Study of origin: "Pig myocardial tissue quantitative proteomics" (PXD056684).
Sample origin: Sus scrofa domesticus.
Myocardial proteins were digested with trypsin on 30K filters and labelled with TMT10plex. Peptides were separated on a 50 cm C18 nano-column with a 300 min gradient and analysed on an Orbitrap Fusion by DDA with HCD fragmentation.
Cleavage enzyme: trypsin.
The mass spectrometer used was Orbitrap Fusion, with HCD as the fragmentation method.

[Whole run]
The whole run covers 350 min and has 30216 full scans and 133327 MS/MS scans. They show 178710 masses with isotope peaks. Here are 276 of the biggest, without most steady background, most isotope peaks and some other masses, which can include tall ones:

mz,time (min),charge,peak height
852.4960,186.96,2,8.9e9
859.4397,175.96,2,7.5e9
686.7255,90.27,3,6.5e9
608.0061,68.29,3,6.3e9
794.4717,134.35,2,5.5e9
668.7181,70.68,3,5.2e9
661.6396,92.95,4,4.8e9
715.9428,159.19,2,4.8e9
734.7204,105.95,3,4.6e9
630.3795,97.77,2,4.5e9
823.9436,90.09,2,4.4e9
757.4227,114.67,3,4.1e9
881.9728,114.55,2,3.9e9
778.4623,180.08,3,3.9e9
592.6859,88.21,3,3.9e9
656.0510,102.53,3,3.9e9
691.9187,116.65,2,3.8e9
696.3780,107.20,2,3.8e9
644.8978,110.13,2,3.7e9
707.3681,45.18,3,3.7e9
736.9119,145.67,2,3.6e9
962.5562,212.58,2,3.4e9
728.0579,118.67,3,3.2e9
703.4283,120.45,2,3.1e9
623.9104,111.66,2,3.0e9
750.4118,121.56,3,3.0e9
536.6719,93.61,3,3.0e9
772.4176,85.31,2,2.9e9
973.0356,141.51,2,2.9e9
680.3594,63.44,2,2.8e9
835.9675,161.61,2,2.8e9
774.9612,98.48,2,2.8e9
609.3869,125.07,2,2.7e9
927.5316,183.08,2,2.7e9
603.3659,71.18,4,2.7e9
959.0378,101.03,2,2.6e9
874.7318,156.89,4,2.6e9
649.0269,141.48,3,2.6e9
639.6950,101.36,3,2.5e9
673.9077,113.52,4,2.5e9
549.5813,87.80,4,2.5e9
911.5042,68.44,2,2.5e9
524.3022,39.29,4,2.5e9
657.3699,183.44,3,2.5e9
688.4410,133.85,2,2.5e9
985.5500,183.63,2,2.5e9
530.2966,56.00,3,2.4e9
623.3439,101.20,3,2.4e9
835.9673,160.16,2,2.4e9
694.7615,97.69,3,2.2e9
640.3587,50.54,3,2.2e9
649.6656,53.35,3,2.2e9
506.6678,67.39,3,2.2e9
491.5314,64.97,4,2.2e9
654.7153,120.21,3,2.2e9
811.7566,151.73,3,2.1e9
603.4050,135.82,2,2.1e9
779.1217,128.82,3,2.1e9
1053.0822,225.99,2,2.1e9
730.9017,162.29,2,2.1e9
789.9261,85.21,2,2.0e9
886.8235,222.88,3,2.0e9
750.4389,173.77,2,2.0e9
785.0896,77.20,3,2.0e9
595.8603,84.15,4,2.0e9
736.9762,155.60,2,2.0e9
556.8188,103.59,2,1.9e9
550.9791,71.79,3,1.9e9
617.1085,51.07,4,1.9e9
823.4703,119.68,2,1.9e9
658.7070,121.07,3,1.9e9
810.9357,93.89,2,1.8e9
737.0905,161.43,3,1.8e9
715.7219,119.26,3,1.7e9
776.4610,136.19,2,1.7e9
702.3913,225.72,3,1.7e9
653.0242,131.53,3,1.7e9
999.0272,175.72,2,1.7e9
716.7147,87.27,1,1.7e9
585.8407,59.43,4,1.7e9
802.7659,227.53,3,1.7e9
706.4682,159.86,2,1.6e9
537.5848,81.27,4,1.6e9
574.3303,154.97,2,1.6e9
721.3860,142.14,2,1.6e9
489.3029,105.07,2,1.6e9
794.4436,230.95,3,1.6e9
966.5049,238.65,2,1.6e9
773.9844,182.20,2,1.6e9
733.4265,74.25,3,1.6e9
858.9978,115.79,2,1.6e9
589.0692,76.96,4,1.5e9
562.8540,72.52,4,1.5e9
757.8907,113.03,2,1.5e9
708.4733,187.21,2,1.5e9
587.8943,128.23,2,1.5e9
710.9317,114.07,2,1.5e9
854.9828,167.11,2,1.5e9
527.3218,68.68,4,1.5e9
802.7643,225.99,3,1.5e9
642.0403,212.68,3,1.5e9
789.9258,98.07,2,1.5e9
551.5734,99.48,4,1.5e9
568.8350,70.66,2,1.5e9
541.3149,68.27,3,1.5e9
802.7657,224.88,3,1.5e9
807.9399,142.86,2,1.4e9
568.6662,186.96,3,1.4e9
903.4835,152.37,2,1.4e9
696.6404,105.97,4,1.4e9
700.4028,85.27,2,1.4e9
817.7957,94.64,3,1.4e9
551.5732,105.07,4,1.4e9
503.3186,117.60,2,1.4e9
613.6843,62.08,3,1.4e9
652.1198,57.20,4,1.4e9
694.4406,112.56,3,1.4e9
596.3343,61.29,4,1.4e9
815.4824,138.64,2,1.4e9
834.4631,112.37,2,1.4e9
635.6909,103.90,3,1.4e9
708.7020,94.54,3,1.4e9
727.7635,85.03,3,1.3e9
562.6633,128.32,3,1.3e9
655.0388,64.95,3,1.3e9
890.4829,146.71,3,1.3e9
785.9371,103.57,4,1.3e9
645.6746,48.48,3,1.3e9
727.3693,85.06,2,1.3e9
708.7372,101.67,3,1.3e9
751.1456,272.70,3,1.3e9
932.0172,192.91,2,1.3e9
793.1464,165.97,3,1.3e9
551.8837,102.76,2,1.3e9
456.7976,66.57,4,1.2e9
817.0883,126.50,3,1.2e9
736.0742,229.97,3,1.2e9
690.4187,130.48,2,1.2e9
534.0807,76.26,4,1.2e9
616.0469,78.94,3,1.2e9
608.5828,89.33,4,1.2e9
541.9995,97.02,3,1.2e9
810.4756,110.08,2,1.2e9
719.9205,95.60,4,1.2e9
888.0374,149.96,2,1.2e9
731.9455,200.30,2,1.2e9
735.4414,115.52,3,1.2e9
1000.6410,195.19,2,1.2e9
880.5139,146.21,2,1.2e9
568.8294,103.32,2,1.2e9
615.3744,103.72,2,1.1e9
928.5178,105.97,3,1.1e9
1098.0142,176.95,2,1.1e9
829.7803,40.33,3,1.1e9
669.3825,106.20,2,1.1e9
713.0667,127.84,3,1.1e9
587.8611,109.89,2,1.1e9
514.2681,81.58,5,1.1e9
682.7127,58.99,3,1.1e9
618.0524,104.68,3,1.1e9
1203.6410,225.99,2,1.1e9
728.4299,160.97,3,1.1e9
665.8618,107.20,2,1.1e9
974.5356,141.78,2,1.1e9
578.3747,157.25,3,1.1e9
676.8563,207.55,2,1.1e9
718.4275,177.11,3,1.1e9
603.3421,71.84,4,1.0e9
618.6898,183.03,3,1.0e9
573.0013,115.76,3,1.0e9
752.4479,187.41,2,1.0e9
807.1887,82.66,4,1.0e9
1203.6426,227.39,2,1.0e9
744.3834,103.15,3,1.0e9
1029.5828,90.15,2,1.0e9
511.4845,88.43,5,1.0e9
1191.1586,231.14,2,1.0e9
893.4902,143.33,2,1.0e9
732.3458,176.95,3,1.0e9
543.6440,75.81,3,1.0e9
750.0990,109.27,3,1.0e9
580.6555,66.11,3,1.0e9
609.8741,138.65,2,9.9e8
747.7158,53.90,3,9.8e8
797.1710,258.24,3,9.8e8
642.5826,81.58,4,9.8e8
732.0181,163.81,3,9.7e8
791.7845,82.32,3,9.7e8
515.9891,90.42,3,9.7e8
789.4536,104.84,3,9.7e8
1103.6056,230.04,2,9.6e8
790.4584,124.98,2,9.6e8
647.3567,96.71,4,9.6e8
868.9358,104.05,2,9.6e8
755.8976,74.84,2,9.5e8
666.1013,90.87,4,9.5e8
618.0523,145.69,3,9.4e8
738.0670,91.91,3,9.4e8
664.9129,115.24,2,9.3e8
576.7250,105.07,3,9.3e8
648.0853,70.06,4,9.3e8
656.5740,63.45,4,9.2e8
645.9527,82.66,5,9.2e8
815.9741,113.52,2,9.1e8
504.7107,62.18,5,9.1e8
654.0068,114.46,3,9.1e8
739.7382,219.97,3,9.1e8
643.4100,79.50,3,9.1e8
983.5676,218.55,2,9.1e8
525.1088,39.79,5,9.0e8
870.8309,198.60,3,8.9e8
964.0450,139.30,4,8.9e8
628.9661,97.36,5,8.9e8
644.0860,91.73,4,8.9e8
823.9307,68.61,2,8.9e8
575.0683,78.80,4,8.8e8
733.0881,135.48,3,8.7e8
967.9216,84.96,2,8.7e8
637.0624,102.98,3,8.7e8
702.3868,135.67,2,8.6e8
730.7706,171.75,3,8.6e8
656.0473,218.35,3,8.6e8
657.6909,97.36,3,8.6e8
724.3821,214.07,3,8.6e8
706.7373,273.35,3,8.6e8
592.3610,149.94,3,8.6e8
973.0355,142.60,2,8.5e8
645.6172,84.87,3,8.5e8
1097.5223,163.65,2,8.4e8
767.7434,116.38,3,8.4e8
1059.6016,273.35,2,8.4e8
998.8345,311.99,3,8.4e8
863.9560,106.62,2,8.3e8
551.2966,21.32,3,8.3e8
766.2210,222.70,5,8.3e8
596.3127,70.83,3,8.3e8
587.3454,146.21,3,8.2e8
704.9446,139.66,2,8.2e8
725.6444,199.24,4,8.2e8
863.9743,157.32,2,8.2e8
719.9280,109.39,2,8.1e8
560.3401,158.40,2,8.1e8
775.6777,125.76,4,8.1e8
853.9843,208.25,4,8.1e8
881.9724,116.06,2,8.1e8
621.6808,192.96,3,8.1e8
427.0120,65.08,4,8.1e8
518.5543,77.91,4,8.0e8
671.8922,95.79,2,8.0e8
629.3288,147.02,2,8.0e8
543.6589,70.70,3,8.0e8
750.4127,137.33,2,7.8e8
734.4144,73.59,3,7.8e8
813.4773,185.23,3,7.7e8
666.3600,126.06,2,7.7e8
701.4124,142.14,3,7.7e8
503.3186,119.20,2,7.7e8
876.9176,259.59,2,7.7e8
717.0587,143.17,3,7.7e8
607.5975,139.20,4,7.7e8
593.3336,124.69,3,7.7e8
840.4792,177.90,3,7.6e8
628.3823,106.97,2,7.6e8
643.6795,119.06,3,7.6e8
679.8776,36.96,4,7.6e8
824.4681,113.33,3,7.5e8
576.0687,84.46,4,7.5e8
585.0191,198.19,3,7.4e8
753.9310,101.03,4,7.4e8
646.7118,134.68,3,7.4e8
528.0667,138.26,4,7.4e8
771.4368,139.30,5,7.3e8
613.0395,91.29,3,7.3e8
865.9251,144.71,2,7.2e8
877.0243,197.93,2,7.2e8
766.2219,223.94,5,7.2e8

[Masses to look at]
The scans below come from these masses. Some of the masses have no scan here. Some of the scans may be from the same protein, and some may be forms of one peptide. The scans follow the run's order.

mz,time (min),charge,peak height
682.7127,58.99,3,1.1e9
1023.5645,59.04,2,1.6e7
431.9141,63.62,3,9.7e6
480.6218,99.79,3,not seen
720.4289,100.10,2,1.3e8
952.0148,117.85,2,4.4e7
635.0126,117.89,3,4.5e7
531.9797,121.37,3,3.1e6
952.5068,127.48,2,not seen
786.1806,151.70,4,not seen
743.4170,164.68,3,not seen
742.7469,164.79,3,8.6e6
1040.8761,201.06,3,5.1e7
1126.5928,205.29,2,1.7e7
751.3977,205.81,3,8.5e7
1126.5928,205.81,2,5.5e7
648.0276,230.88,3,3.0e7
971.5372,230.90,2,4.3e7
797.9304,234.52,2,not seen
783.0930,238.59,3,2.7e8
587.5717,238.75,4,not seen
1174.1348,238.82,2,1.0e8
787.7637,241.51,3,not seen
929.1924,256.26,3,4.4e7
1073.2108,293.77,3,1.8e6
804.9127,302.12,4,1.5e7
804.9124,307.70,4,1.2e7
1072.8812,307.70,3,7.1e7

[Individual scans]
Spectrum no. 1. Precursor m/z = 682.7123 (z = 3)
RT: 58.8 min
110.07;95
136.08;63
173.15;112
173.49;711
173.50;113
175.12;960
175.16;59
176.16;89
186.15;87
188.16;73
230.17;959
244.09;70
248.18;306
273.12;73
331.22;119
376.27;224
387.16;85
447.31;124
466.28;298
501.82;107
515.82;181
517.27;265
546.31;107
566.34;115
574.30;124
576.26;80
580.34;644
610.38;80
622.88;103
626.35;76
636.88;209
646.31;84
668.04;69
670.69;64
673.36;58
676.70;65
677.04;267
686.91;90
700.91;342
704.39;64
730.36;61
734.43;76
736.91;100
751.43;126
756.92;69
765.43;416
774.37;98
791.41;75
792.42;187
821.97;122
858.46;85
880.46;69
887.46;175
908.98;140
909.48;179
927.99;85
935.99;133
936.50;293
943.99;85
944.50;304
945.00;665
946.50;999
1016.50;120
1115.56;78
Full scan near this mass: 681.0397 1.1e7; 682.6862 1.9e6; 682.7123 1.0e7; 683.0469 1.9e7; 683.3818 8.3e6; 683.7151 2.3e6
Annotation: 175.12 (y1) | 517.27 (y4) | 646.31 (y5) | 774.37 (y6) | 887.46 (y7) | 1016.50 (y8) | 1115.56 (y9) | 736.91 (y10^2) | 858.46 (y12^2) | 331.22 (b1) | 574.30 (b3) | 466.28 (b4^2) | 515.82 (b5^2) | 580.34 (b6^2) | 636.88 (b7^2) | 700.91 (b8^2) | 765.43 (b9^2) | 821.97 (b10^2) | 273.12 (y2-17) | 387.16 (y3-17) | 756.92 (b9-17^2) | 927.99 (b12-17^2) | 546.31 (a3) | 676.70 (p-18^3) | 677.04 (p-17^3) | 244.09 (internal-NE) | 230.17 (whole tag)
Candidate peptides:
1) (tmt)-TNEK(tmt)VELQELNDR (secure)
Protein: Desmin (DES, P02540) (or a close relative)

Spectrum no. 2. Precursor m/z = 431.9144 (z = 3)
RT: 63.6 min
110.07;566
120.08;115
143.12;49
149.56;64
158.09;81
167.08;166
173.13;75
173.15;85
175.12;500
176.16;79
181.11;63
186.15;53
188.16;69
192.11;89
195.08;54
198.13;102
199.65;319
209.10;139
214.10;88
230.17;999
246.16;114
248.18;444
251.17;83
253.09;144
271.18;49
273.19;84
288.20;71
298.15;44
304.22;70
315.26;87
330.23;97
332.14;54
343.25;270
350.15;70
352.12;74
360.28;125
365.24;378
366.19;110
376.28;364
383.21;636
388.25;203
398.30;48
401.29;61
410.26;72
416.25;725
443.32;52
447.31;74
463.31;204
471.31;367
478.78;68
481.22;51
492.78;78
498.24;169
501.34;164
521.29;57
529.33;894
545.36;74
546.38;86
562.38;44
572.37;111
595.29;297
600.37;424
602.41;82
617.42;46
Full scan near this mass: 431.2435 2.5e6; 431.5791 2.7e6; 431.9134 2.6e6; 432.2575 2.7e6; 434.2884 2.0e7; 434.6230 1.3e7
Annotation: 175.12 (y1) | 246.16 (y2) | 383.21 (y3) | 192.11 (y3^2) | 498.24 (y4) | 595.29 (y5) | 298.15 (y5^2) | 416.25 (b1) | 529.33 (b2) | 600.37 (b3) | 158.09 (y1-17) | 366.19 (y3-17) | 481.22 (y4-17) | 388.25 (a1) | 501.34 (a2) | 572.37 (a3) | 181.11 (internal-HA-28) | 209.10 (internal-HA) | 253.09 (internal-DH) | 350.15 (internal-PDH) | 110.07 (immonium H) | 230.17 (whole tag)
Candidate peptides:
1) (tmt)-WLAVPDHAR (secure)
Protein: Enoyl-CoA delta isomerase 1, mitochondrial (ECI1, A0A8D0QJI7)

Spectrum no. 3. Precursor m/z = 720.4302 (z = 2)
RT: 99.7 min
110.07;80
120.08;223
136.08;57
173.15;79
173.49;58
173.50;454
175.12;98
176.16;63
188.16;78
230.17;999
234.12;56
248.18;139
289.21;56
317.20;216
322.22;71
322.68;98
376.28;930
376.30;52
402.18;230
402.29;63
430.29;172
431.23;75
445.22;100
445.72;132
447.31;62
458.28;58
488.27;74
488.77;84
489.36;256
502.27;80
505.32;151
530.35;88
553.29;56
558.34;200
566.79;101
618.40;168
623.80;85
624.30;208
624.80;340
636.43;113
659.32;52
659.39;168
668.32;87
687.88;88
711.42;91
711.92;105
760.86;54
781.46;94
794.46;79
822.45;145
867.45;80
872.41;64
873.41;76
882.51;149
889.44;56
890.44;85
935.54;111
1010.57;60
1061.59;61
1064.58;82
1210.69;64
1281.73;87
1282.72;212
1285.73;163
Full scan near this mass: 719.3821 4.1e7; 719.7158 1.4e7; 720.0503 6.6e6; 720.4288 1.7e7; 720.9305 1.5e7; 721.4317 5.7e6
Annotation: 376.28 (y1) | 505.32 (y2) | 618.40 (y3) | 781.46 (y4) | 882.51 (y5) | 1010.57 (y6) | 317.20 (b1) | 430.29 (b2) | 558.34 (b3) | 659.39 (b4) | 822.45 (b5) | 935.54 (b6) | 1064.58 (b7) | 289.21 (a1) | 402.29 (a2) | 530.35 (a3) | 794.46 (a5) | 711.42 (p-18^2) | 711.92 (p-17^2) | 136.08 (immonium Y) | 230.17 (whole tag)
Candidate peptides:
1) (tmt)-SLQTYLEK(tmt) (secure)
Protein: Enoyl-CoA delta isomerase 1, mitochondrial (ECI1, A0A8D0QJI7)

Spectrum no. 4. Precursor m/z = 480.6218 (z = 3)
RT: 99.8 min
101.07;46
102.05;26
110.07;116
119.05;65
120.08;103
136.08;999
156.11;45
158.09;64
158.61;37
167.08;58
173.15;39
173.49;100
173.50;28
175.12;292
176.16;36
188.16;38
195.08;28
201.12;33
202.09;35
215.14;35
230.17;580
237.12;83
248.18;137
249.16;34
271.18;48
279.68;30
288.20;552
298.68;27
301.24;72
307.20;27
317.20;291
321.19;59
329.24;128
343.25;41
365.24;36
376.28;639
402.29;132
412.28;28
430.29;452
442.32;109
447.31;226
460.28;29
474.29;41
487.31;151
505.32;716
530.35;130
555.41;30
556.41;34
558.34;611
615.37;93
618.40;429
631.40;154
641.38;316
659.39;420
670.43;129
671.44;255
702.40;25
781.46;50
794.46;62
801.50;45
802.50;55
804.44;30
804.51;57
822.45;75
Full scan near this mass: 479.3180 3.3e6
Same neutral mass as scan 3, at another charge and at about the same time. Recurring here: scan 3's b2, b3, b4, b5, y1, y2, y3 and y4.
Annotation: 376.28 (y1) | 505.32 (y2) | 618.40 (y3) | 781.46 (y4) | 317.20 (b1) | 430.29 (b2) | 558.34 (b3) | 659.39 (b4) | 822.45 (b5) | 487.31 (y2-18) | 412.28 (b2-18) | 641.38 (b4-18) | 804.44 (b5-18) | 402.29 (a2) | 530.35 (a3) | 631.40 (a4) | 794.46 (a5) | 101.07 (immonium Q) | 102.05 (immonium E) | 136.08 (immonium Y) | 230.17 (whole tag)
Candidate peptides:
1) (tmt)-SLQTYLEK(tmt) (secure)
Protein: Enoyl-CoA delta isomerase 1, mitochondrial (ECI1, A0A8D0QJI7)

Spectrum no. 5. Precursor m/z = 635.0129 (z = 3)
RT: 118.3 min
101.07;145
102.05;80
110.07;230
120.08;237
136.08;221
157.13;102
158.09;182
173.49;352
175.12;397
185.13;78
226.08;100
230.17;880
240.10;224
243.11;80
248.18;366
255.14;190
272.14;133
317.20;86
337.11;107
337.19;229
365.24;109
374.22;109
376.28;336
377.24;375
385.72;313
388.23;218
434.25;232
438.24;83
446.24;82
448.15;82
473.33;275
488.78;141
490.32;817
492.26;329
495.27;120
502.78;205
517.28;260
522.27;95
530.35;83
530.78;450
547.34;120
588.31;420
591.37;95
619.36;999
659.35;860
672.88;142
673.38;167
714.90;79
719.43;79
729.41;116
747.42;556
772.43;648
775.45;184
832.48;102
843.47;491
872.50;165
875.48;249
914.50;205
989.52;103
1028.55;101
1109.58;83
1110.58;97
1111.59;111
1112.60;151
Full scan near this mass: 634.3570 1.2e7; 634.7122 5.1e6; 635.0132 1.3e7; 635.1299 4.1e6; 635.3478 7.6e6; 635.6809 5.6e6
Annotation: 175.12 (y1) | 388.23 (y3) | 517.28 (y4) | 588.31 (y5) | 659.35 (y6) | 772.43 (y7) | 843.47 (y8) | 914.50 (y9) | 1028.55 (y10) | 377.24 (b1) | 490.32 (b2) | 619.36 (b3) | 747.42 (b4) | 875.48 (b5) | 989.52 (b6) | 158.09 (y1-17) | 272.14 (y2-17) | 729.41 (b4-18) | 591.37 (a3) | 719.43 (a4) | 157.13 (internal-AL-28) | 185.13 (internal-AL) | 243.11 (internal-QN) | 101.07 (immonium Q) | 102.05 (immonium E) | 120.08 (immonium F) | 230.17 (whole tag)
Candidate peptides:
1) (tmt)-FLEQQNAALAAEVNR (secure)
Protein: Desmin (DES, P02540)
Probable second peptide in the scan: (tmt)-GFLIDGYPR/2 at m/z 633.86, with 492.26 (y4) | 547.34 (b3) | 775.45 (b5) | 832.48 (b6)

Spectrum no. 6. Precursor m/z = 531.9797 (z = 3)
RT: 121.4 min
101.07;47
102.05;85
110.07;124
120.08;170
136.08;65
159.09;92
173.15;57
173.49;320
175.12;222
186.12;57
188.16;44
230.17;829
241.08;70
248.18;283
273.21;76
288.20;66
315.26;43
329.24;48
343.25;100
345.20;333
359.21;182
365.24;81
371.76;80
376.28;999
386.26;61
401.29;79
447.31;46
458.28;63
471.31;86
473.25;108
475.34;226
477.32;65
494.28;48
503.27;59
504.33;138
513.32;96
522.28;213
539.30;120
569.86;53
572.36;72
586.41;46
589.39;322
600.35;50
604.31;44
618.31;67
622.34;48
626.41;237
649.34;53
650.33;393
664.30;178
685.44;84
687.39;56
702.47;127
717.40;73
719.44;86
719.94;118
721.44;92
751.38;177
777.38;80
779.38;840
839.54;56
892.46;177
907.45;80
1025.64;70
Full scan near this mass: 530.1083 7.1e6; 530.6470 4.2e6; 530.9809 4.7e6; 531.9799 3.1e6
Annotation: 376.28 (y1) | 475.34 (y2) | 589.39 (y3) | 702.47 (y4) | 359.21 (b1) | 522.28 (b2) | 650.33 (b3) | 779.38 (b4) | 892.46 (b5) | 572.36 (y3-17) | 685.44 (y4-17) | 494.28 (a2) | 622.34 (a3) | 751.38 (a4) | 101.07 (immonium Q) | 102.05 (immonium E) | 136.08 (immonium Y) | 230.17 (whole tag)
Candidate peptides:
1) (tmt)-EYQELLNVK(tmt) (secure)
Protein: a variant or close relative of Desmin (DES, P02540)

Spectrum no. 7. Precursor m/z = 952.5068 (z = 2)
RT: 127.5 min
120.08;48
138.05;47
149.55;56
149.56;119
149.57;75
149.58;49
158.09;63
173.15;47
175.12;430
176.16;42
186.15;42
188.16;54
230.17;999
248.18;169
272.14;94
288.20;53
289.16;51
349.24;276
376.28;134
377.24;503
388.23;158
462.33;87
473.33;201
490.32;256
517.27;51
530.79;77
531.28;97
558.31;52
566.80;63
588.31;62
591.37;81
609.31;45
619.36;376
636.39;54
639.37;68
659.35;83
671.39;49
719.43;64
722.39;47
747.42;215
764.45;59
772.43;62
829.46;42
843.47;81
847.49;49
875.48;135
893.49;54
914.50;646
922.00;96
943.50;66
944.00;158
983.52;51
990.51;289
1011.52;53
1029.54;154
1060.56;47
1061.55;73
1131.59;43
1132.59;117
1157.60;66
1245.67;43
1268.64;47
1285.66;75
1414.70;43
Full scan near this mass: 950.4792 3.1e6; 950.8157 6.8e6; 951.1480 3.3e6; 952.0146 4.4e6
Against scan 5, the neutral mass is about 0.98 Da heavier. The peaks in common include scan 5's y1, y3, y4, y5, y6, y7, y8 and y9. Moved by the same mass: that scan's b6 to 990.51, y10 to 1029.54.
Annotation: 175.12 (y1) | 289.16 (y2) | 388.23 (y3) | 517.27 (y4) | 588.31 (y5) | 659.35 (y6) | 772.43 (y7) | 843.47 (y8) | 914.50 (y9) | 1029.54 (y10) | 1157.60 (y11) | 1285.66 (y12) | 1414.70 (y13) | 377.24 (b1) | 490.32 (b2) | 619.36 (b3) | 747.42 (b4) | 875.48 (b5) | 990.51 (b6) | 1061.55 (b7) | 1132.59 (b8) | 1245.67 (b9) | 158.09 (y1-17) | 272.14 (y2-17) | 1011.52 (y10-18) | 349.24 (a1) | 462.33 (a2) | 591.37 (a3) | 719.43 (a4) | 847.49 (a5) | 943.50 (p-18^2) | 944.00 (p-17^2) | 120.08 (immonium F) | 230.17 (whole tag)
Candidate peptides:
1) (tmt)-FLEQQN(deam)AALAAEVNR (secure)
Protein: Desmin (DES, P02540)

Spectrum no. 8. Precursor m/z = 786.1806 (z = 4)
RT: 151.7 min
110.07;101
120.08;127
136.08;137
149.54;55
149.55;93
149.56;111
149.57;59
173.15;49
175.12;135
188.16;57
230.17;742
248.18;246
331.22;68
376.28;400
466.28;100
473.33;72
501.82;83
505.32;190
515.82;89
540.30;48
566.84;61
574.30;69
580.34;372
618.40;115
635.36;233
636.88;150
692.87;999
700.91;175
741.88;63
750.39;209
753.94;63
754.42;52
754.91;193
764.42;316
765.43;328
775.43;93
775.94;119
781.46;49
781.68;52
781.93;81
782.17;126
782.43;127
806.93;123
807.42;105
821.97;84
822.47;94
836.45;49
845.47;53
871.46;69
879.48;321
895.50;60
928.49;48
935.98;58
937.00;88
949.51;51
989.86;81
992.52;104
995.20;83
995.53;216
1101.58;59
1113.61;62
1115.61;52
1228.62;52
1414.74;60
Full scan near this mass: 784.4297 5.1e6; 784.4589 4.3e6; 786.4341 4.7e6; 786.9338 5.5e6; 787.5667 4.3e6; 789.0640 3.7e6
Relative to scan 1, the neutral mass is about 1095.58 Da heavier. The peaks in common include scan 1's b3, b4^2, b5^2, b6^2, b7^2, b8^2, b9^2 and b10^2.
Annotation: 376.28 (y1) | 505.32 (y2) | 618.40 (y3) | 781.46 (y4) | 895.50 (y5) | 1113.61 (y7) | 635.36 (y8^2) | 692.87 (y9^2) | 750.39 (y10^2) | 806.93 (y11^2) | 871.46 (y12^2) | 331.22 (b1) | 574.30 (b3) | 466.28 (b4^2) | 515.82 (b5^2) | 580.34 (b6^2) | 636.88 (b7^2) | 700.91 (b8^2) | 765.43 (b9^2) | 821.97 (b10^2) | 879.48 (b11^2) | 937.00 (b12^2) | 741.88 (y10-17^2) | 928.49 (b12-17^2) | 781.68 (p-18^4) | 781.93 (p-17^4) | 120.08 (immonium F) | 136.08 (immonium Y) | 230.17 (whole tag) | 782.17 (p-17^4 isotope) | 782.43 (p-17^4 2nd isotope) | 822.47 (b10^2 isotope)
Candidate peptides:
1) (tmt)-TNEK(tmt)VELQELN(deam)DRFANYIEK(tmt) (secure)
Protein: Desmin (DES, P02540)

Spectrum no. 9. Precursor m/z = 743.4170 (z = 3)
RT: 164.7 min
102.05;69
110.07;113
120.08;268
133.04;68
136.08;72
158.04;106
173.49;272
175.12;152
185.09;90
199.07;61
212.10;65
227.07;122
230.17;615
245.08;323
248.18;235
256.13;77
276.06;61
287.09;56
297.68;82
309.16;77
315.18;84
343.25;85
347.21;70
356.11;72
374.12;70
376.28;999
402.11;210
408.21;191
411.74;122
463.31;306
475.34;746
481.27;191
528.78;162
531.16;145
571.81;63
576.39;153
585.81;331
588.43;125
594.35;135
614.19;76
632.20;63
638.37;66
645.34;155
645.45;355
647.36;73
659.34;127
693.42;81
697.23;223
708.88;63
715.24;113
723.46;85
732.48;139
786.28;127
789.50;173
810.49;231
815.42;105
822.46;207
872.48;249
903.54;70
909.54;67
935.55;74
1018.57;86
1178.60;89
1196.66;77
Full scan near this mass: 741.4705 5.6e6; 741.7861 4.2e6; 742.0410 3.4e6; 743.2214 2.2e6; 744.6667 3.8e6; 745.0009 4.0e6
Annotation: 376.28 (y1) | 463.31 (y2) | 576.39 (y3) | 723.46 (y4) | 810.49 (y5) | 315.18 (b3^2) | 815.42 (b5) | 408.21 (b5^2) | 528.78 (b7^2) | 585.81 (b8^2) | 659.34 (b9^2) | 708.88 (b10^2) | 120.08 (immonium F) | 230.17 (whole tag)
Candidate peptides:
1) (tmt)-QRDADIQNFVSFISK(tmt) with an M+2 precursor (secure)
Protein: Enoyl-CoA delta isomerase 1, mitochondrial (ECI1, A0A8D0QJI7)

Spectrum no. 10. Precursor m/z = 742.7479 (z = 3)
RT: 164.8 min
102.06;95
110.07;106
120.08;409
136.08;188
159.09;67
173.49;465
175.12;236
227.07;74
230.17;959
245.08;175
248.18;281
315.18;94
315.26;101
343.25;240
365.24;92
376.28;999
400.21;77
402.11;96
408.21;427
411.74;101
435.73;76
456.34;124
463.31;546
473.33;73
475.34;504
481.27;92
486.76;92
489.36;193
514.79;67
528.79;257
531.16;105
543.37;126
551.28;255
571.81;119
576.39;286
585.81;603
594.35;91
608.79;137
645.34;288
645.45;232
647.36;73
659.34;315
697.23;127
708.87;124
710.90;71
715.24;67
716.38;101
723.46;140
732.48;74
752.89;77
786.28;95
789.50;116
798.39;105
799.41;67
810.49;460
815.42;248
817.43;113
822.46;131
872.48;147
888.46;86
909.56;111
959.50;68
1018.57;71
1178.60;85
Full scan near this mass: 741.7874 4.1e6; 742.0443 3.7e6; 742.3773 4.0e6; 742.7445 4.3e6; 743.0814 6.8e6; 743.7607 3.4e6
Annotation: 376.28 (y1) | 463.31 (y2) | 576.39 (y3) | 723.46 (y4) | 810.49 (y5) | 909.56 (y6) | 315.18 (b3^2) | 815.42 (b5) | 408.21 (b5^2) | 528.79 (b7^2) | 585.81 (b8^2) | 659.34 (b9^2) | 708.87 (b10^2) | 798.39 (b5-17) | 120.08 (immonium F) | 230.17 (whole tag)
Candidate peptides:
1) (tmt)-QRDADIQNFVSFISK(tmt) (secure)
Protein: Enoyl-CoA delta isomerase 1, mitochondrial (ECI1, A0A8D0QJI7)

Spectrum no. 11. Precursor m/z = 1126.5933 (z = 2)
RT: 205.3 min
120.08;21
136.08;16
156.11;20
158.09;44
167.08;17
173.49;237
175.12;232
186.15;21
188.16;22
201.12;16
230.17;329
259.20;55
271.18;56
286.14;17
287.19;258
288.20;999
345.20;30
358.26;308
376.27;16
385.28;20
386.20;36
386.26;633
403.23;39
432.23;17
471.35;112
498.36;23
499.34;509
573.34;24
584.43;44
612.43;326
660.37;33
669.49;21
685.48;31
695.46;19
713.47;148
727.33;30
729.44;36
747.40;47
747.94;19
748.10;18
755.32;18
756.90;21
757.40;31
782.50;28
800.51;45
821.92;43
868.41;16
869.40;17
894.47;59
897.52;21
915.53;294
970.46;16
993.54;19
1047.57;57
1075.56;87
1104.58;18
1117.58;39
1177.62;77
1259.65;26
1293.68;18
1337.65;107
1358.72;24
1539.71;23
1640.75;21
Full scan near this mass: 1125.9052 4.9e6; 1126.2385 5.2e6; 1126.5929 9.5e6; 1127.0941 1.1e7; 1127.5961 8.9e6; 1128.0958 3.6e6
Annotation: 175.12 (y1) | 288.20 (y2) | 403.23 (y3) | 573.34 (y5) | 660.37 (y6) | 747.40 (y7) | 894.47 (y8) | 993.54 (y9) | 1177.62 (y11) | 1337.65 (y12) | 1539.71 (y14) | 1640.75 (y15) | 287.19 (b1) | 386.26 (b2) | 499.34 (b3) | 612.43 (b4) | 713.47 (b5) | 800.51 (b6) | 915.53 (b7) | 1075.56 (b8) | 1259.65 (b10) | 1358.72 (b11) | 158.09 (y1-17) | 271.18 (y2-17) | 386.20 (y3-17) | 695.46 (b5-18) | 782.50 (b6-18) | 897.52 (b7-18) | 259.20 (a1) | 358.26 (a2) | 471.35 (a3) | 584.43 (a4) | 685.48 (a5) | 1047.57 (a8) | 1117.58 (p-18^2) | 286.14 (internal-GLD) | 120.08 (immonium F) | 230.17 (whole tag)
Candidate peptides:
1) (tmt)-GVILTSDC(cam)PSVFSSGLDLR (secure)
Protein: Enoyl-CoA delta isomerase 1, mitochondrial (ECI1, A0A8D0QJI7)

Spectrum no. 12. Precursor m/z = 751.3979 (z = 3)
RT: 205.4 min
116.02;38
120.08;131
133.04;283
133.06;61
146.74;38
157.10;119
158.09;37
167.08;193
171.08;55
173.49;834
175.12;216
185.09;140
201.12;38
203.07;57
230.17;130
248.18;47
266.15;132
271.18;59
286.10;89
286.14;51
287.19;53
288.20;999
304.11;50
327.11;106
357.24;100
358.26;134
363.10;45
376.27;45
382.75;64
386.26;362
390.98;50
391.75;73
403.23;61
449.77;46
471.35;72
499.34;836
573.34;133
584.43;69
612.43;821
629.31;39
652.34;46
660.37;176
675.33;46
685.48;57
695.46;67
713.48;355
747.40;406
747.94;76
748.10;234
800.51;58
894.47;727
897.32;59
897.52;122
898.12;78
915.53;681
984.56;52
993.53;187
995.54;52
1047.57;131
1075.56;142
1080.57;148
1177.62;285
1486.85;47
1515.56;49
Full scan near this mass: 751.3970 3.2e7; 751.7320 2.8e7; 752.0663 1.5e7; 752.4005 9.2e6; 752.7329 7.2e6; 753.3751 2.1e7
The same neutral mass as scan 11, at another charge and at about the same time. Shared peaks include that scan's y2, y3, y5, y6, y7, y8, y9 and y11.
Annotation: 175.12 (y1) | 288.20 (y2) | 403.23 (y3) | 573.34 (y5) | 660.37 (y6) | 747.40 (y7) | 894.47 (y8) | 993.53 (y9) | 1080.57 (y10) | 1177.62 (y11) | 287.19 (b1) | 386.26 (b2) | 499.34 (b3) | 612.43 (b4) | 713.48 (b5) | 800.51 (b6) | 915.53 (b7) | 1075.56 (b8) | 158.09 (y1-17) | 271.18 (y2-17) | 695.46 (b5-18) | 897.52 (b7-18) | 358.26 (a2) | 471.35 (a3) | 584.43 (a4) | 685.48 (a5) | 1047.57 (a8) | 157.10 (internal-PS-28) | 167.08 (internal-PS-18) | 185.09 (internal-PS) | 203.07 (internal-SD) | 286.10 (internal-TSD-18) | 286.14 (internal-GLD) | 304.11 (internal-TSD) | 363.10 (internal-SDC(cam)) | 120.08 (immonium F) | 133.04 (immonium C(cam)) | 230.17 (whole tag)
Candidate peptides:
1) (tmt)-GVILTSDC(cam)PSVFSSGLDLR (secure)
Protein: Enoyl-CoA delta isomerase 1, mitochondrial (ECI1, A0A8D0QJI7)

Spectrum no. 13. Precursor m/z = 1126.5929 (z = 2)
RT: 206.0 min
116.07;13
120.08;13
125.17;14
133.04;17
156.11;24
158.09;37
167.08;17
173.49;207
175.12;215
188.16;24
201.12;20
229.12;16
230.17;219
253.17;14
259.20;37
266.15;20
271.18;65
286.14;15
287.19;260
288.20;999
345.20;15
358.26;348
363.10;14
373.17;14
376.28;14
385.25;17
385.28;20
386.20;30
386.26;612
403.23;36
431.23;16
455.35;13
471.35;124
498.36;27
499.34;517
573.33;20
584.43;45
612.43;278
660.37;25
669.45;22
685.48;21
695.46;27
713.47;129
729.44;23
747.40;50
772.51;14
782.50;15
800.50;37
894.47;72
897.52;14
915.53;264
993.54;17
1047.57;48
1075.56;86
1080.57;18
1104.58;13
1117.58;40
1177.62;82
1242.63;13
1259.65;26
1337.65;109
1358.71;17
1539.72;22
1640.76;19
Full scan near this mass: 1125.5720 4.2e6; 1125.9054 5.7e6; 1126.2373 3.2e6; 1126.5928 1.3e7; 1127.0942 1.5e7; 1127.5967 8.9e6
The same neutral mass as scan 12, in a different charge state. Recurring here: scan 12's y3, y5, y6, y7, y8, y9, y10 and y11.
Annotation: 175.12 (y1) | 288.20 (y2) | 403.23 (y3) | 573.33 (y5) | 660.37 (y6) | 747.40 (y7) | 894.47 (y8) | 993.54 (y9) | 1080.57 (y10) | 1177.62 (y11) | 1337.65 (y12) | 1539.72 (y14) | 1640.76 (y15) | 287.19 (b1) | 386.26 (b2) | 499.34 (b3) | 612.43 (b4) | 713.47 (b5) | 800.50 (b6) | 915.53 (b7) | 1075.56 (b8) | 1259.65 (b10) | 1358.71 (b11) | 158.09 (y1-17) | 271.18 (y2-17) | 386.20 (y3-17) | 695.46 (b5-18) | 782.50 (b6-18) | 897.52 (b7-18) | 259.20 (a1) | 358.26 (a2) | 471.35 (a3) | 584.43 (a4) | 685.48 (a5) | 772.51 (a6) | 1047.57 (a8) | 1117.58 (p-18^2) | 201.12 (internal-LD-28) | 229.12 (internal-LD) | 286.14 (internal-GLD) | 363.10 (internal-SDC(cam)) | 373.17 (internal-SGLD) | 431.23 (internal-PSVF) | 120.08 (immonium F) | 133.04 (immonium C(cam)) | 230.17 (whole tag)
Candidate peptides:
1) (tmt)-GVILTSDC(cam)PSVFSSGLDLR (secure)
Protein: Enoyl-CoA delta isomerase 1, mitochondrial (ECI1, A0A8D0QJI7)

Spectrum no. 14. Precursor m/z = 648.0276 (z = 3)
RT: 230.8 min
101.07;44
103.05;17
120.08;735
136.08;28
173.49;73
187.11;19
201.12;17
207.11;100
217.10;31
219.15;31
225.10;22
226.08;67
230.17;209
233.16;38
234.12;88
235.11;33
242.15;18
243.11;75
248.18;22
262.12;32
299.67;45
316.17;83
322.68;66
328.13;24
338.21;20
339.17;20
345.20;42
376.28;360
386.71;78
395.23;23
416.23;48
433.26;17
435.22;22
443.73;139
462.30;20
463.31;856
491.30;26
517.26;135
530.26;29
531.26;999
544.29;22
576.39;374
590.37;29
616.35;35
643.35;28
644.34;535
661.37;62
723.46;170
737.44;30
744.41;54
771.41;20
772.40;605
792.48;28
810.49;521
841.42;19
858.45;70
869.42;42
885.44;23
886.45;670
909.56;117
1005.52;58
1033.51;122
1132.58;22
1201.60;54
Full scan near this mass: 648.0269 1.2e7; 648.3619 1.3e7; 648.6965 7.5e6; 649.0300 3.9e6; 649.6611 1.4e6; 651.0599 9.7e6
Relative to scan 10, this peptide measures about 284.16 Da lighter. Shared peaks include that scan's y1, y2, y3, y4, y5 and y6. Shifted by that mass: scan 10's b5 to 531.26 (b3 here).
Annotation: 376.28 (y1) | 463.31 (y2) | 576.39 (y3) | 723.46 (y4) | 810.49 (y5) | 909.56 (y6) | 345.20 (b1) | 416.23 (b2) | 531.26 (b3) | 644.34 (b4) | 772.40 (b5) | 886.45 (b6) | 1033.51 (b7) | 1132.58 (b8) | 792.48 (y5-18) | 869.42 (b6-17) | 1201.60 (b9-18) | 616.35 (a4) | 744.41 (a5) | 858.45 (a6) | 1005.52 (a7) | 187.11 (internal-VS) | 201.12 (internal-IS) | 207.11 (internal-SF-28) | 217.10 (internal-SF-18) | 234.12 (internal-NF-28) | 235.11 (internal-SF) | 242.15 (internal-IQ) | 243.11 (internal-QN) | 262.12 (internal-NF) | 101.07 (immonium Q) | 120.08 (immonium F) | 230.17 (whole tag)
Candidate peptides:
1) (tmt)-DADIQNFVSFISK(tmt) (secure)
Protein: Enoyl-CoA delta isomerase 1, mitochondrial (ECI1, A0A8D0QJI7)

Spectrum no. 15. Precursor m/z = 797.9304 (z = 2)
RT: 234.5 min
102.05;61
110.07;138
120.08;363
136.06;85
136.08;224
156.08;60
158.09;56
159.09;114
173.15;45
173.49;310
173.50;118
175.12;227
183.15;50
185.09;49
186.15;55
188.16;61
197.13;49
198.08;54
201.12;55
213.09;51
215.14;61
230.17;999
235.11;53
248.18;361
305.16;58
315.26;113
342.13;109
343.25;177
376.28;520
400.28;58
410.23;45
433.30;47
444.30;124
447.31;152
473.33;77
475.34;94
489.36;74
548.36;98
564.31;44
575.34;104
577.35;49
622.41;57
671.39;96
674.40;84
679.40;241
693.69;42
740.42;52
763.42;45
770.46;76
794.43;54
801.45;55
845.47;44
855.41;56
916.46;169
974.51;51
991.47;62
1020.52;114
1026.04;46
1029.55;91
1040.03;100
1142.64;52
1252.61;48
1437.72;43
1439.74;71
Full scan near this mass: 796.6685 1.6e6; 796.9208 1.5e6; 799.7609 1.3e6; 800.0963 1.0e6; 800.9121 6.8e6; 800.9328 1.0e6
Annotation: 175.12 (y1) | 679.40 (y5) | 794.43 (y6) | 1020.52 (y8) | 1252.61 (y10) | 343.25 (b1) | 444.30 (b2) | 575.34 (b3) | 916.46 (b6) | 1029.55 (b7) | 1142.64 (b8) | 158.09 (y1-17) | 305.16 (y2-17) | 315.26 (a1) | 342.13 (internal-PED) | 102.05 (immonium E) | 120.08 (immonium F) | 230.17 (whole tag)
Candidate peptides:
1) (tmt)-LTMPEDLLMFR (secure)
Protein: Mannose-6-phosphate isomerase (A0A8D0U8G3)

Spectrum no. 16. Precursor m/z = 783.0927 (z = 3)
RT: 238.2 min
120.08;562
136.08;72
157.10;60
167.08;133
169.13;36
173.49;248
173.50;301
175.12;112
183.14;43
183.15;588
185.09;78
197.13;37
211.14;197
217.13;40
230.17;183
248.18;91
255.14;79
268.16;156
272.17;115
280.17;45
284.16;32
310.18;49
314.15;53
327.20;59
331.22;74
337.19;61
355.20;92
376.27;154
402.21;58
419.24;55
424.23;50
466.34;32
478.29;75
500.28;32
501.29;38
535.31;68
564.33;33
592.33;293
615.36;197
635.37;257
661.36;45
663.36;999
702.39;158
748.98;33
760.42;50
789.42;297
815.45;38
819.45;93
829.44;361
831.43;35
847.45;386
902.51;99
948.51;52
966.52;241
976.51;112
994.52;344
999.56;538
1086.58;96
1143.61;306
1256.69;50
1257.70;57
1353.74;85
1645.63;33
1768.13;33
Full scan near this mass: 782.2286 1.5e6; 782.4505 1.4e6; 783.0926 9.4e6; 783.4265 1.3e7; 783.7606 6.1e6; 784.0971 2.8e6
Annotation: 175.12 (y1) | 272.17 (y2) | 419.24 (y3) | 615.36 (y5) | 702.39 (y6) | 789.42 (y7) | 902.51 (y8) | 999.56 (y9) | 500.28 (y9^2) | 1086.58 (y10) | 1143.61 (y11) | 1256.69 (y12) | 1353.74 (y13) | 331.22 (b1) | 478.29 (b2) | 535.31 (b3) | 592.33 (b4) | 663.36 (b5) | 760.42 (b6) | 847.45 (b7) | 994.52 (b8) | 255.14 (y2-17) | 402.21 (y3-17) | 501.29 (y4-17) | 829.44 (b7-18) | 976.51 (b8-18) | 564.33 (a4) | 635.37 (a5) | 819.45 (a7) | 966.52 (a8) | 157.10 (internal-PS-28) | 167.08 (internal-PS-18) | 169.13 (internal-PV-28) | 183.15 (internal-PL-28) | 185.09 (internal-PS) | 197.13 (internal-PV) | 211.14 (internal-PL) | 268.16 (internal-PLG) | 284.16 (internal-SPV) | 355.20 (internal-PLGS) | 120.08 (immonium F) | 230.17 (whole tag) | 1257.70 (y12 isotope)
Candidate peptides:
1) (tmt)-TFGGAPSFPLGSPLSSPVFPR (secure)
Protein: Desmin (DES, P02540)

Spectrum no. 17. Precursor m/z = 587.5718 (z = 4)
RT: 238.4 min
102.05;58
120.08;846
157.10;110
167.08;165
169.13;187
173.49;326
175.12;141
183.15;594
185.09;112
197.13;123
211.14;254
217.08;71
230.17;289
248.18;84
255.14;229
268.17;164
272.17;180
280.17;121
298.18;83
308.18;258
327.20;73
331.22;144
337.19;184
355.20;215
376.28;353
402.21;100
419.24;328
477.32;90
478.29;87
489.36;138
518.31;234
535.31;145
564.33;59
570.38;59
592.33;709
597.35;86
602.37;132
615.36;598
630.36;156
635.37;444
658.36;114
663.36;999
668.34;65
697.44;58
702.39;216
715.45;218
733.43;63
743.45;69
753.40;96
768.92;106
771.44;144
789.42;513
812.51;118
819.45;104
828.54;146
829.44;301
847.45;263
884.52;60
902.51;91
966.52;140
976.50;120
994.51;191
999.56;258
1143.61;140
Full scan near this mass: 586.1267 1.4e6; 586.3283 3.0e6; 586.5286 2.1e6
The same neutral mass as scan 16, in a different charge state and at about the same time. Shared peaks include scan 16's y2, y3, y5, y6, y7, y8, y9 and y11.
Annotation: 175.12 (y1) | 272.17 (y2) | 419.24 (y3) | 518.31 (y4) | 615.36 (y5) | 308.18 (y5^2) | 702.39 (y6) | 789.42 (y7) | 902.51 (y8) | 999.56 (y9) | 1143.61 (y11) | 331.22 (b1) | 478.29 (b2) | 535.31 (b3) | 592.33 (b4) | 663.36 (b5) | 847.45 (b7) | 994.51 (b8) | 255.14 (y2-17) | 402.21 (y3-17) | 829.44 (b7-18) | 976.50 (b8-18) | 564.33 (a4) | 635.37 (a5) | 819.45 (a7) | 966.52 (a8) | 157.10 (internal-PS-28) | 167.08 (internal-PS-18) | 169.13 (internal-PV-28) | 183.15 (internal-PL-28) | 185.09 (internal-PS) | 197.13 (internal-PV) | 211.14 (internal-PL) | 268.17 (internal-PLG) | 280.17 (internal-SPL-18) | 298.18 (internal-SPL) | 355.20 (internal-PLGS) | 120.08 (immonium F) | 230.17 (whole tag)
Candidate peptides:
1) (tmt)-TFGGAPSFPLGSPLSSPVFPR (secure)
Protein: Desmin (DES, P02540)

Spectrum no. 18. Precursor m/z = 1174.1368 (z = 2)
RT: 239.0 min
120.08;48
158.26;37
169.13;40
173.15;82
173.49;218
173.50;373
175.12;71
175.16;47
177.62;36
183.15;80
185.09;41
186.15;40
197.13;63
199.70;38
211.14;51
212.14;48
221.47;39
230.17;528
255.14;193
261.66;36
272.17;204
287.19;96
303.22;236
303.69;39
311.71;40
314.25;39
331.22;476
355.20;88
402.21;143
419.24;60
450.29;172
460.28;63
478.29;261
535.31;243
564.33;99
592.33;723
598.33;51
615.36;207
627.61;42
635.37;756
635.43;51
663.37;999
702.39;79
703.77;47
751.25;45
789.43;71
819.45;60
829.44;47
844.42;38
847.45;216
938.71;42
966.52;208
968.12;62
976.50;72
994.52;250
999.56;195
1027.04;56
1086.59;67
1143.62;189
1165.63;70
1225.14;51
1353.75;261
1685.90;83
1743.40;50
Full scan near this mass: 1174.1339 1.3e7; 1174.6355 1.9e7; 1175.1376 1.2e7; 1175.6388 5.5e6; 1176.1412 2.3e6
Same neutral mass as scan 17, at another charge. The peaks in common include that scan's y1, y2, y3, y5, y6, y7, y9 and y11.
Annotation: 175.12 (y1) | 272.17 (y2) | 419.24 (y3) | 615.36 (y5) | 702.39 (y6) | 789.43 (y7) | 999.56 (y9) | 1086.59 (y10) | 1143.62 (y11) | 1353.75 (y13) | 331.22 (b1) | 478.29 (b2) | 535.31 (b3) | 592.33 (b4) | 663.37 (b5) | 847.45 (b7) | 994.52 (b8) | 255.14 (y2-17) | 402.21 (y3-17) | 598.33 (y5-17) | 460.28 (b2-18) | 829.44 (b7-18) | 976.50 (b8-18) | 303.22 (a1) | 450.29 (a2) | 564.33 (a4) | 635.37 (a5) | 819.45 (a7) | 966.52 (a8) | 1165.63 (p-17^2) | 169.13 (internal-PV-28) | 183.15 (internal-PL-28) | 185.09 (internal-PS) | 197.13 (internal-PV) | 211.14 (internal-PL) | 355.20 (internal-PLGS) | 120.08 (immonium F) | 230.17 (whole tag)
Candidate peptides:
1) (tmt)-TFGGAPSFPLGSPLSSPVFPR (secure)
Protein: Desmin (DES, P02540)

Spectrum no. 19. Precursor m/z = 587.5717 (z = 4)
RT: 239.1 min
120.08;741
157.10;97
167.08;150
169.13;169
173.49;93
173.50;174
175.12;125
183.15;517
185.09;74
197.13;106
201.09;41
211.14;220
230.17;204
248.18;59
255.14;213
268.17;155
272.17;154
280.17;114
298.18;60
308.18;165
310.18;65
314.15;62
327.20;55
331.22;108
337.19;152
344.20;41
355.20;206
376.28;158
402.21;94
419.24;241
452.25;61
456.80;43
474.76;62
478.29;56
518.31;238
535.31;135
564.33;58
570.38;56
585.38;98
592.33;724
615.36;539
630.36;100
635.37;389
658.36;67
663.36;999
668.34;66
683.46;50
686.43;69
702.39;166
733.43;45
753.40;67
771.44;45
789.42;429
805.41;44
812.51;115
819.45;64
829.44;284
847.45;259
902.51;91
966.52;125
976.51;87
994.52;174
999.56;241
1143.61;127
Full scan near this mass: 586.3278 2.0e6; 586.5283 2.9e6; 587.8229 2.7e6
Same precursor as scan 17. Recurring here: that scan's y4, y5, y5^2, y6, y7, y8, y9 and y11.
Annotation: 175.12 (y1) | 272.17 (y2) | 419.24 (y3) | 518.31 (y4) | 615.36 (y5) | 308.18 (y5^2) | 702.39 (y6) | 789.42 (y7) | 902.51 (y8) | 999.56 (y9) | 1143.61 (y11) | 331.22 (b1) | 478.29 (b2) | 535.31 (b3) | 592.33 (b4) | 663.36 (b5) | 847.45 (b7) | 994.52 (b8) | 255.14 (y2-17) | 402.21 (y3-17) | 829.44 (b7-18) | 976.51 (b8-18) | 564.33 (a4) | 635.37 (a5) | 819.45 (a7) | 966.52 (a8) | 157.10 (internal-PS-28) | 167.08 (internal-PS-18) | 169.13 (internal-PV-28) | 183.15 (internal-PL-28) | 185.09 (internal-PS) | 197.13 (internal-PV) | 211.14 (internal-PL) | 268.17 (internal-PLG) | 280.17 (internal-SPL-18) | 298.18 (internal-SPL) | 344.20 (internal-PVF) | 355.20 (internal-PLGS) | 452.25 (internal-PLGSP) | 120.08 (immonium F) | 230.17 (whole tag)
Candidate peptides:
1) (tmt)-TFGGAPSFPLGSPLSSPVFPR (secure)
Protein: Desmin (DES, P02540)

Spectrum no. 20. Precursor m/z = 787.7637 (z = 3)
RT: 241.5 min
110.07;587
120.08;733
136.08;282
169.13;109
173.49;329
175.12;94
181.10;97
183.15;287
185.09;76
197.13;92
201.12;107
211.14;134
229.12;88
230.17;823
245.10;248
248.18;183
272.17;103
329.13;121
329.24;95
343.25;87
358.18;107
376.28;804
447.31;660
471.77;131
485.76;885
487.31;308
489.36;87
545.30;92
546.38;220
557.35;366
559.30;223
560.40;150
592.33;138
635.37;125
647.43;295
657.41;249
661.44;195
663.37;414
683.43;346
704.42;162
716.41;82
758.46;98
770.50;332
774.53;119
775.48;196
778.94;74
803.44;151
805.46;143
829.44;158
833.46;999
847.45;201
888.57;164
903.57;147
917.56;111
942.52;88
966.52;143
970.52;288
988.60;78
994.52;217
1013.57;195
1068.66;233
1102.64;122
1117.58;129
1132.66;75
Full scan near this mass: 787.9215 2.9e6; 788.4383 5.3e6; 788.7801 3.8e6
Annotation: no ion series assigned
Candidate peptides: not identified

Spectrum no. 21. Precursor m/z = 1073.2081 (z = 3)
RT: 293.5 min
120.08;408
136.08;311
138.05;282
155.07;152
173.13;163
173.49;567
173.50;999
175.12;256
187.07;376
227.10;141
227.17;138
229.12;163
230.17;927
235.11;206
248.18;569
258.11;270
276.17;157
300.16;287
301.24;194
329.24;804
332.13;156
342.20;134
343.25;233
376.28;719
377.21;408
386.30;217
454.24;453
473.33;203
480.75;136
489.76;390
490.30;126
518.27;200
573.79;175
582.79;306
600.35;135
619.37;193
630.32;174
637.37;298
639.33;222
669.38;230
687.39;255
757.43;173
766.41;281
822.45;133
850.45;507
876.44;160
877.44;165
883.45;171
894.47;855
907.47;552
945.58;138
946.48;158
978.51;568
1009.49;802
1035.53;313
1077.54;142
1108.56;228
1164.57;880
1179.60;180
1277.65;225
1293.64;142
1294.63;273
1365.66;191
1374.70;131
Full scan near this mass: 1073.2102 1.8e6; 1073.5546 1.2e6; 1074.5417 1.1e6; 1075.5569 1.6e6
Annotation: 175.12 (y1) | 276.17 (y2) | 377.21 (y3) | 490.30 (y4) | 637.37 (y5) | 766.41 (y6) | 894.47 (y7) | 1009.49 (y8) | 1108.56 (y9) | 1179.60 (y10) | 1294.63 (y11) | 1365.66 (y12) | 329.24 (b1) | 600.35 (b4) | 687.39 (b5) | 850.45 (b6) | 907.47 (b7) | 978.51 (b8) | 1035.53 (b9) | 1164.57 (b10) | 1277.65 (b11) | 877.44 (y7-17) | 669.38 (b5-18) | 301.24 (a1) | 822.45 (a6) | 187.07 (internal-GE) | 227.17 (internal-LL) | 229.12 (internal-LD) | 235.11 (internal-FS) | 258.11 (internal-QE) | 300.16 (internal-GEL) | 342.20 (internal-LLD) | 120.08 (immonium F) | 136.08 (immonium Y) | 230.17 (whole tag)
Candidate peptides:
1) (tmt)-VPSSSYGAGELLDFSLADAVN(deam)QEFLTTR (secure)
Protein: Desmin (DES, P02540)

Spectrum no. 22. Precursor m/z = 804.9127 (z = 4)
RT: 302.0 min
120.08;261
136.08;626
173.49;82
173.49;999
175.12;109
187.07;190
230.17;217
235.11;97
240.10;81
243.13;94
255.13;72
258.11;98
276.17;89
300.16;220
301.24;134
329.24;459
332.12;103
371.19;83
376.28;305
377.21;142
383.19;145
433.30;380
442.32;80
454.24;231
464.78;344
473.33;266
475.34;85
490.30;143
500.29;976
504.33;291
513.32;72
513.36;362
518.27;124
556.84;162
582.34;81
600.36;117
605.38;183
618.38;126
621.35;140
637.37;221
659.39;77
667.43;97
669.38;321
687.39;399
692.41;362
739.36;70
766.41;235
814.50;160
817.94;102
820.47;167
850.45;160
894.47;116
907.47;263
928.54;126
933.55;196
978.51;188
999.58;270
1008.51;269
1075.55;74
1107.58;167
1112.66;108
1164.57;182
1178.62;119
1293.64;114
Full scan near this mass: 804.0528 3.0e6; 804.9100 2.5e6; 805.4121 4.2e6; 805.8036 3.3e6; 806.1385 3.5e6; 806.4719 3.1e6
Compared with scan 21, this peptide measures about 0.98 Da lighter. Shared peaks include scan 21's b10, y1, y2, y3, y4, y5, y6 and y7. Moved by the same mass: scan 21's y8 to 1008.51, y9 to 1107.58, y10 to 1178.62, y11 to 1293.64.
Annotation: 175.12 (y1) | 276.17 (y2) | 377.21 (y3) | 490.30 (y4) | 637.37 (y5) | 766.41 (y6) | 894.47 (y7) | 1008.51 (y8) | 1107.58 (y9) | 1178.62 (y10) | 1293.64 (y11) | 329.24 (b1) | 513.32 (b3) | 600.36 (b4) | 687.39 (b5) | 850.45 (b6) | 907.47 (b7) | 978.51 (b8) | 1164.57 (b10) | 582.34 (b4-18) | 669.38 (b5-18) | 301.24 (a1) | 659.39 (a5) | 240.10 (internal-AGE-18) | 258.11 (internal-AGE) | 300.16 (internal-GEL) | 371.19 (internal-AGEL) | 120.08 (immonium F) | 136.08 (immonium Y) | 230.17 (whole tag)
Candidate peptides:
1) (tmt)-VPSSSYGAGELLDFSLADAVNQEFLTTR (secure)
Protein: Desmin (DES, P02540)

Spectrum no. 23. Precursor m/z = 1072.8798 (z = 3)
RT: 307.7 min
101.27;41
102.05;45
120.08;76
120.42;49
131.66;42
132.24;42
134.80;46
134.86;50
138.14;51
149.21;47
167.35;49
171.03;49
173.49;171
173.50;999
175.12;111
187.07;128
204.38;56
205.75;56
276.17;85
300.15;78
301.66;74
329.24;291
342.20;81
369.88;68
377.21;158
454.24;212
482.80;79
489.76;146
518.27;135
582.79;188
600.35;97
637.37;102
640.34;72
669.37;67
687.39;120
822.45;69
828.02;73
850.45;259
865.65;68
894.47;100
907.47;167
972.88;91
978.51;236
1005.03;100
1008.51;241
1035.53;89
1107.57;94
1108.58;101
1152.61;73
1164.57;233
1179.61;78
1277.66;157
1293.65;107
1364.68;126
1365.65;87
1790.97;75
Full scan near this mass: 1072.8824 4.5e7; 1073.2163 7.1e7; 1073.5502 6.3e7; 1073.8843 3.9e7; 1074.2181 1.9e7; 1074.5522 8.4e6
The same neutral mass as scan 22, at another charge, but 6 min later. The peaks in common include that scan's y1, y2, y3, y5, y7, y8, y9 and y11.
Annotation: 175.12 (y1) | 276.17 (y2) | 377.21 (y3) | 637.37 (y5) | 894.47 (y7) | 1008.51 (y8) | 1107.57 (y9) | 1293.65 (y11) | 1364.68 (y12) | 329.24 (b1) | 600.35 (b4) | 687.39 (b5) | 850.45 (b6) | 907.47 (b7) | 978.51 (b8) | 1035.53 (b9) | 1164.57 (b10) | 1277.66 (b11) | 669.37 (b5-18) | 822.45 (a6) | 187.07 (internal-GE) | 300.15 (internal-GEL) | 342.20 (internal-LLD) | 102.05 (immonium E) | 120.08 (immonium F) | 1108.58 (y9 isotope)
Candidate peptides:
1) (tmt)-VPSSSYGAGELLDFSLADAVNQEFLTTR (secure)
Protein: Desmin (DES, P02540)

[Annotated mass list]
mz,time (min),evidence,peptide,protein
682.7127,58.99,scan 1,(tmt)-TNEK(tmt)VELQELNDR,DES (or a close relative)
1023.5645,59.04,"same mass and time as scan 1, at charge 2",(tmt)-TNEK(tmt)VELQELNDR,DES (or a close relative)
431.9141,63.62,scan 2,(tmt)-WLAVPDHAR,ECI1
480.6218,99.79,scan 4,(tmt)-SLQTYLEK(tmt),ECI1
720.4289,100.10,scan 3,(tmt)-SLQTYLEK(tmt),ECI1
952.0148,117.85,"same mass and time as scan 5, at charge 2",(tmt)-FLEQQNAALAAEVNR,DES
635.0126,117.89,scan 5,(tmt)-FLEQQNAALAAEVNR,DES
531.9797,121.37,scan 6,(tmt)-EYQELLNVK(tmt),a variant or close relative of DES
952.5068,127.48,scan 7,(tmt)-FLEQQN(deam)AALAAEVNR,DES
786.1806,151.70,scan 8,(tmt)-TNEK(tmt)VELQELN(deam)DRFANYIEK(tmt),DES
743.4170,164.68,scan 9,(tmt)-QRDADIQNFVSFISK(tmt) with an M+2 precursor,ECI1
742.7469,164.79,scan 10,(tmt)-QRDADIQNFVSFISK(tmt),ECI1
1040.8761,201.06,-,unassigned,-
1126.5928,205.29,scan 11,(tmt)-GVILTSDC(cam)PSVFSSGLDLR,ECI1
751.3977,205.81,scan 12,(tmt)-GVILTSDC(cam)PSVFSSGLDLR,ECI1
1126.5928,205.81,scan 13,(tmt)-GVILTSDC(cam)PSVFSSGLDLR,ECI1
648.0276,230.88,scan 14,(tmt)-DADIQNFVSFISK(tmt),ECI1
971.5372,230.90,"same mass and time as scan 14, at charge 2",(tmt)-DADIQNFVSFISK(tmt),ECI1
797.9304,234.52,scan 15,(tmt)-LTMPEDLLMFR,Mannose-6-phosphate isomerase (A0A8D0U8G3)
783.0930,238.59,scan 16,(tmt)-TFGGAPSFPLGSPLSSPVFPR,DES
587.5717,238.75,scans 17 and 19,(tmt)-TFGGAPSFPLGSPLSSPVFPR,DES
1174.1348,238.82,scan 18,(tmt)-TFGGAPSFPLGSPLSSPVFPR,DES
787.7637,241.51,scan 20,unassigned,-
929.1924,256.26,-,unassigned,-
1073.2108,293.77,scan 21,(tmt)-VPSSSYGAGELLDFSLADAVN(deam)QEFLTTR,DES
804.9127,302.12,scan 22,(tmt)-VPSSSYGAGELLDFSLADAVNQEFLTTR,DES
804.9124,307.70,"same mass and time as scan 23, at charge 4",(tmt)-VPSSSYGAGELLDFSLADAVNQEFLTTR,DES
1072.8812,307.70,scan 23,(tmt)-VPSSSYGAGELLDFSLADAVNQEFLTTR,DES

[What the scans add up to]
- Scans 1, 5, 6, 7, 8, 16, 17, 18, 19, 21, 22 and 23: 6 peptides of Desmin (DES, P02540) or of its close relatives.
- Scans 2, 3, 4, 9, 10, 11, 12, 13 and 14: 5 peptides of Enoyl-CoA delta isomerase 1, mitochondrial (ECI1, A0A8D0QJI7). These scans cover residues 105-123, 255-263, 281-295 and 301-308 of its 314 residues.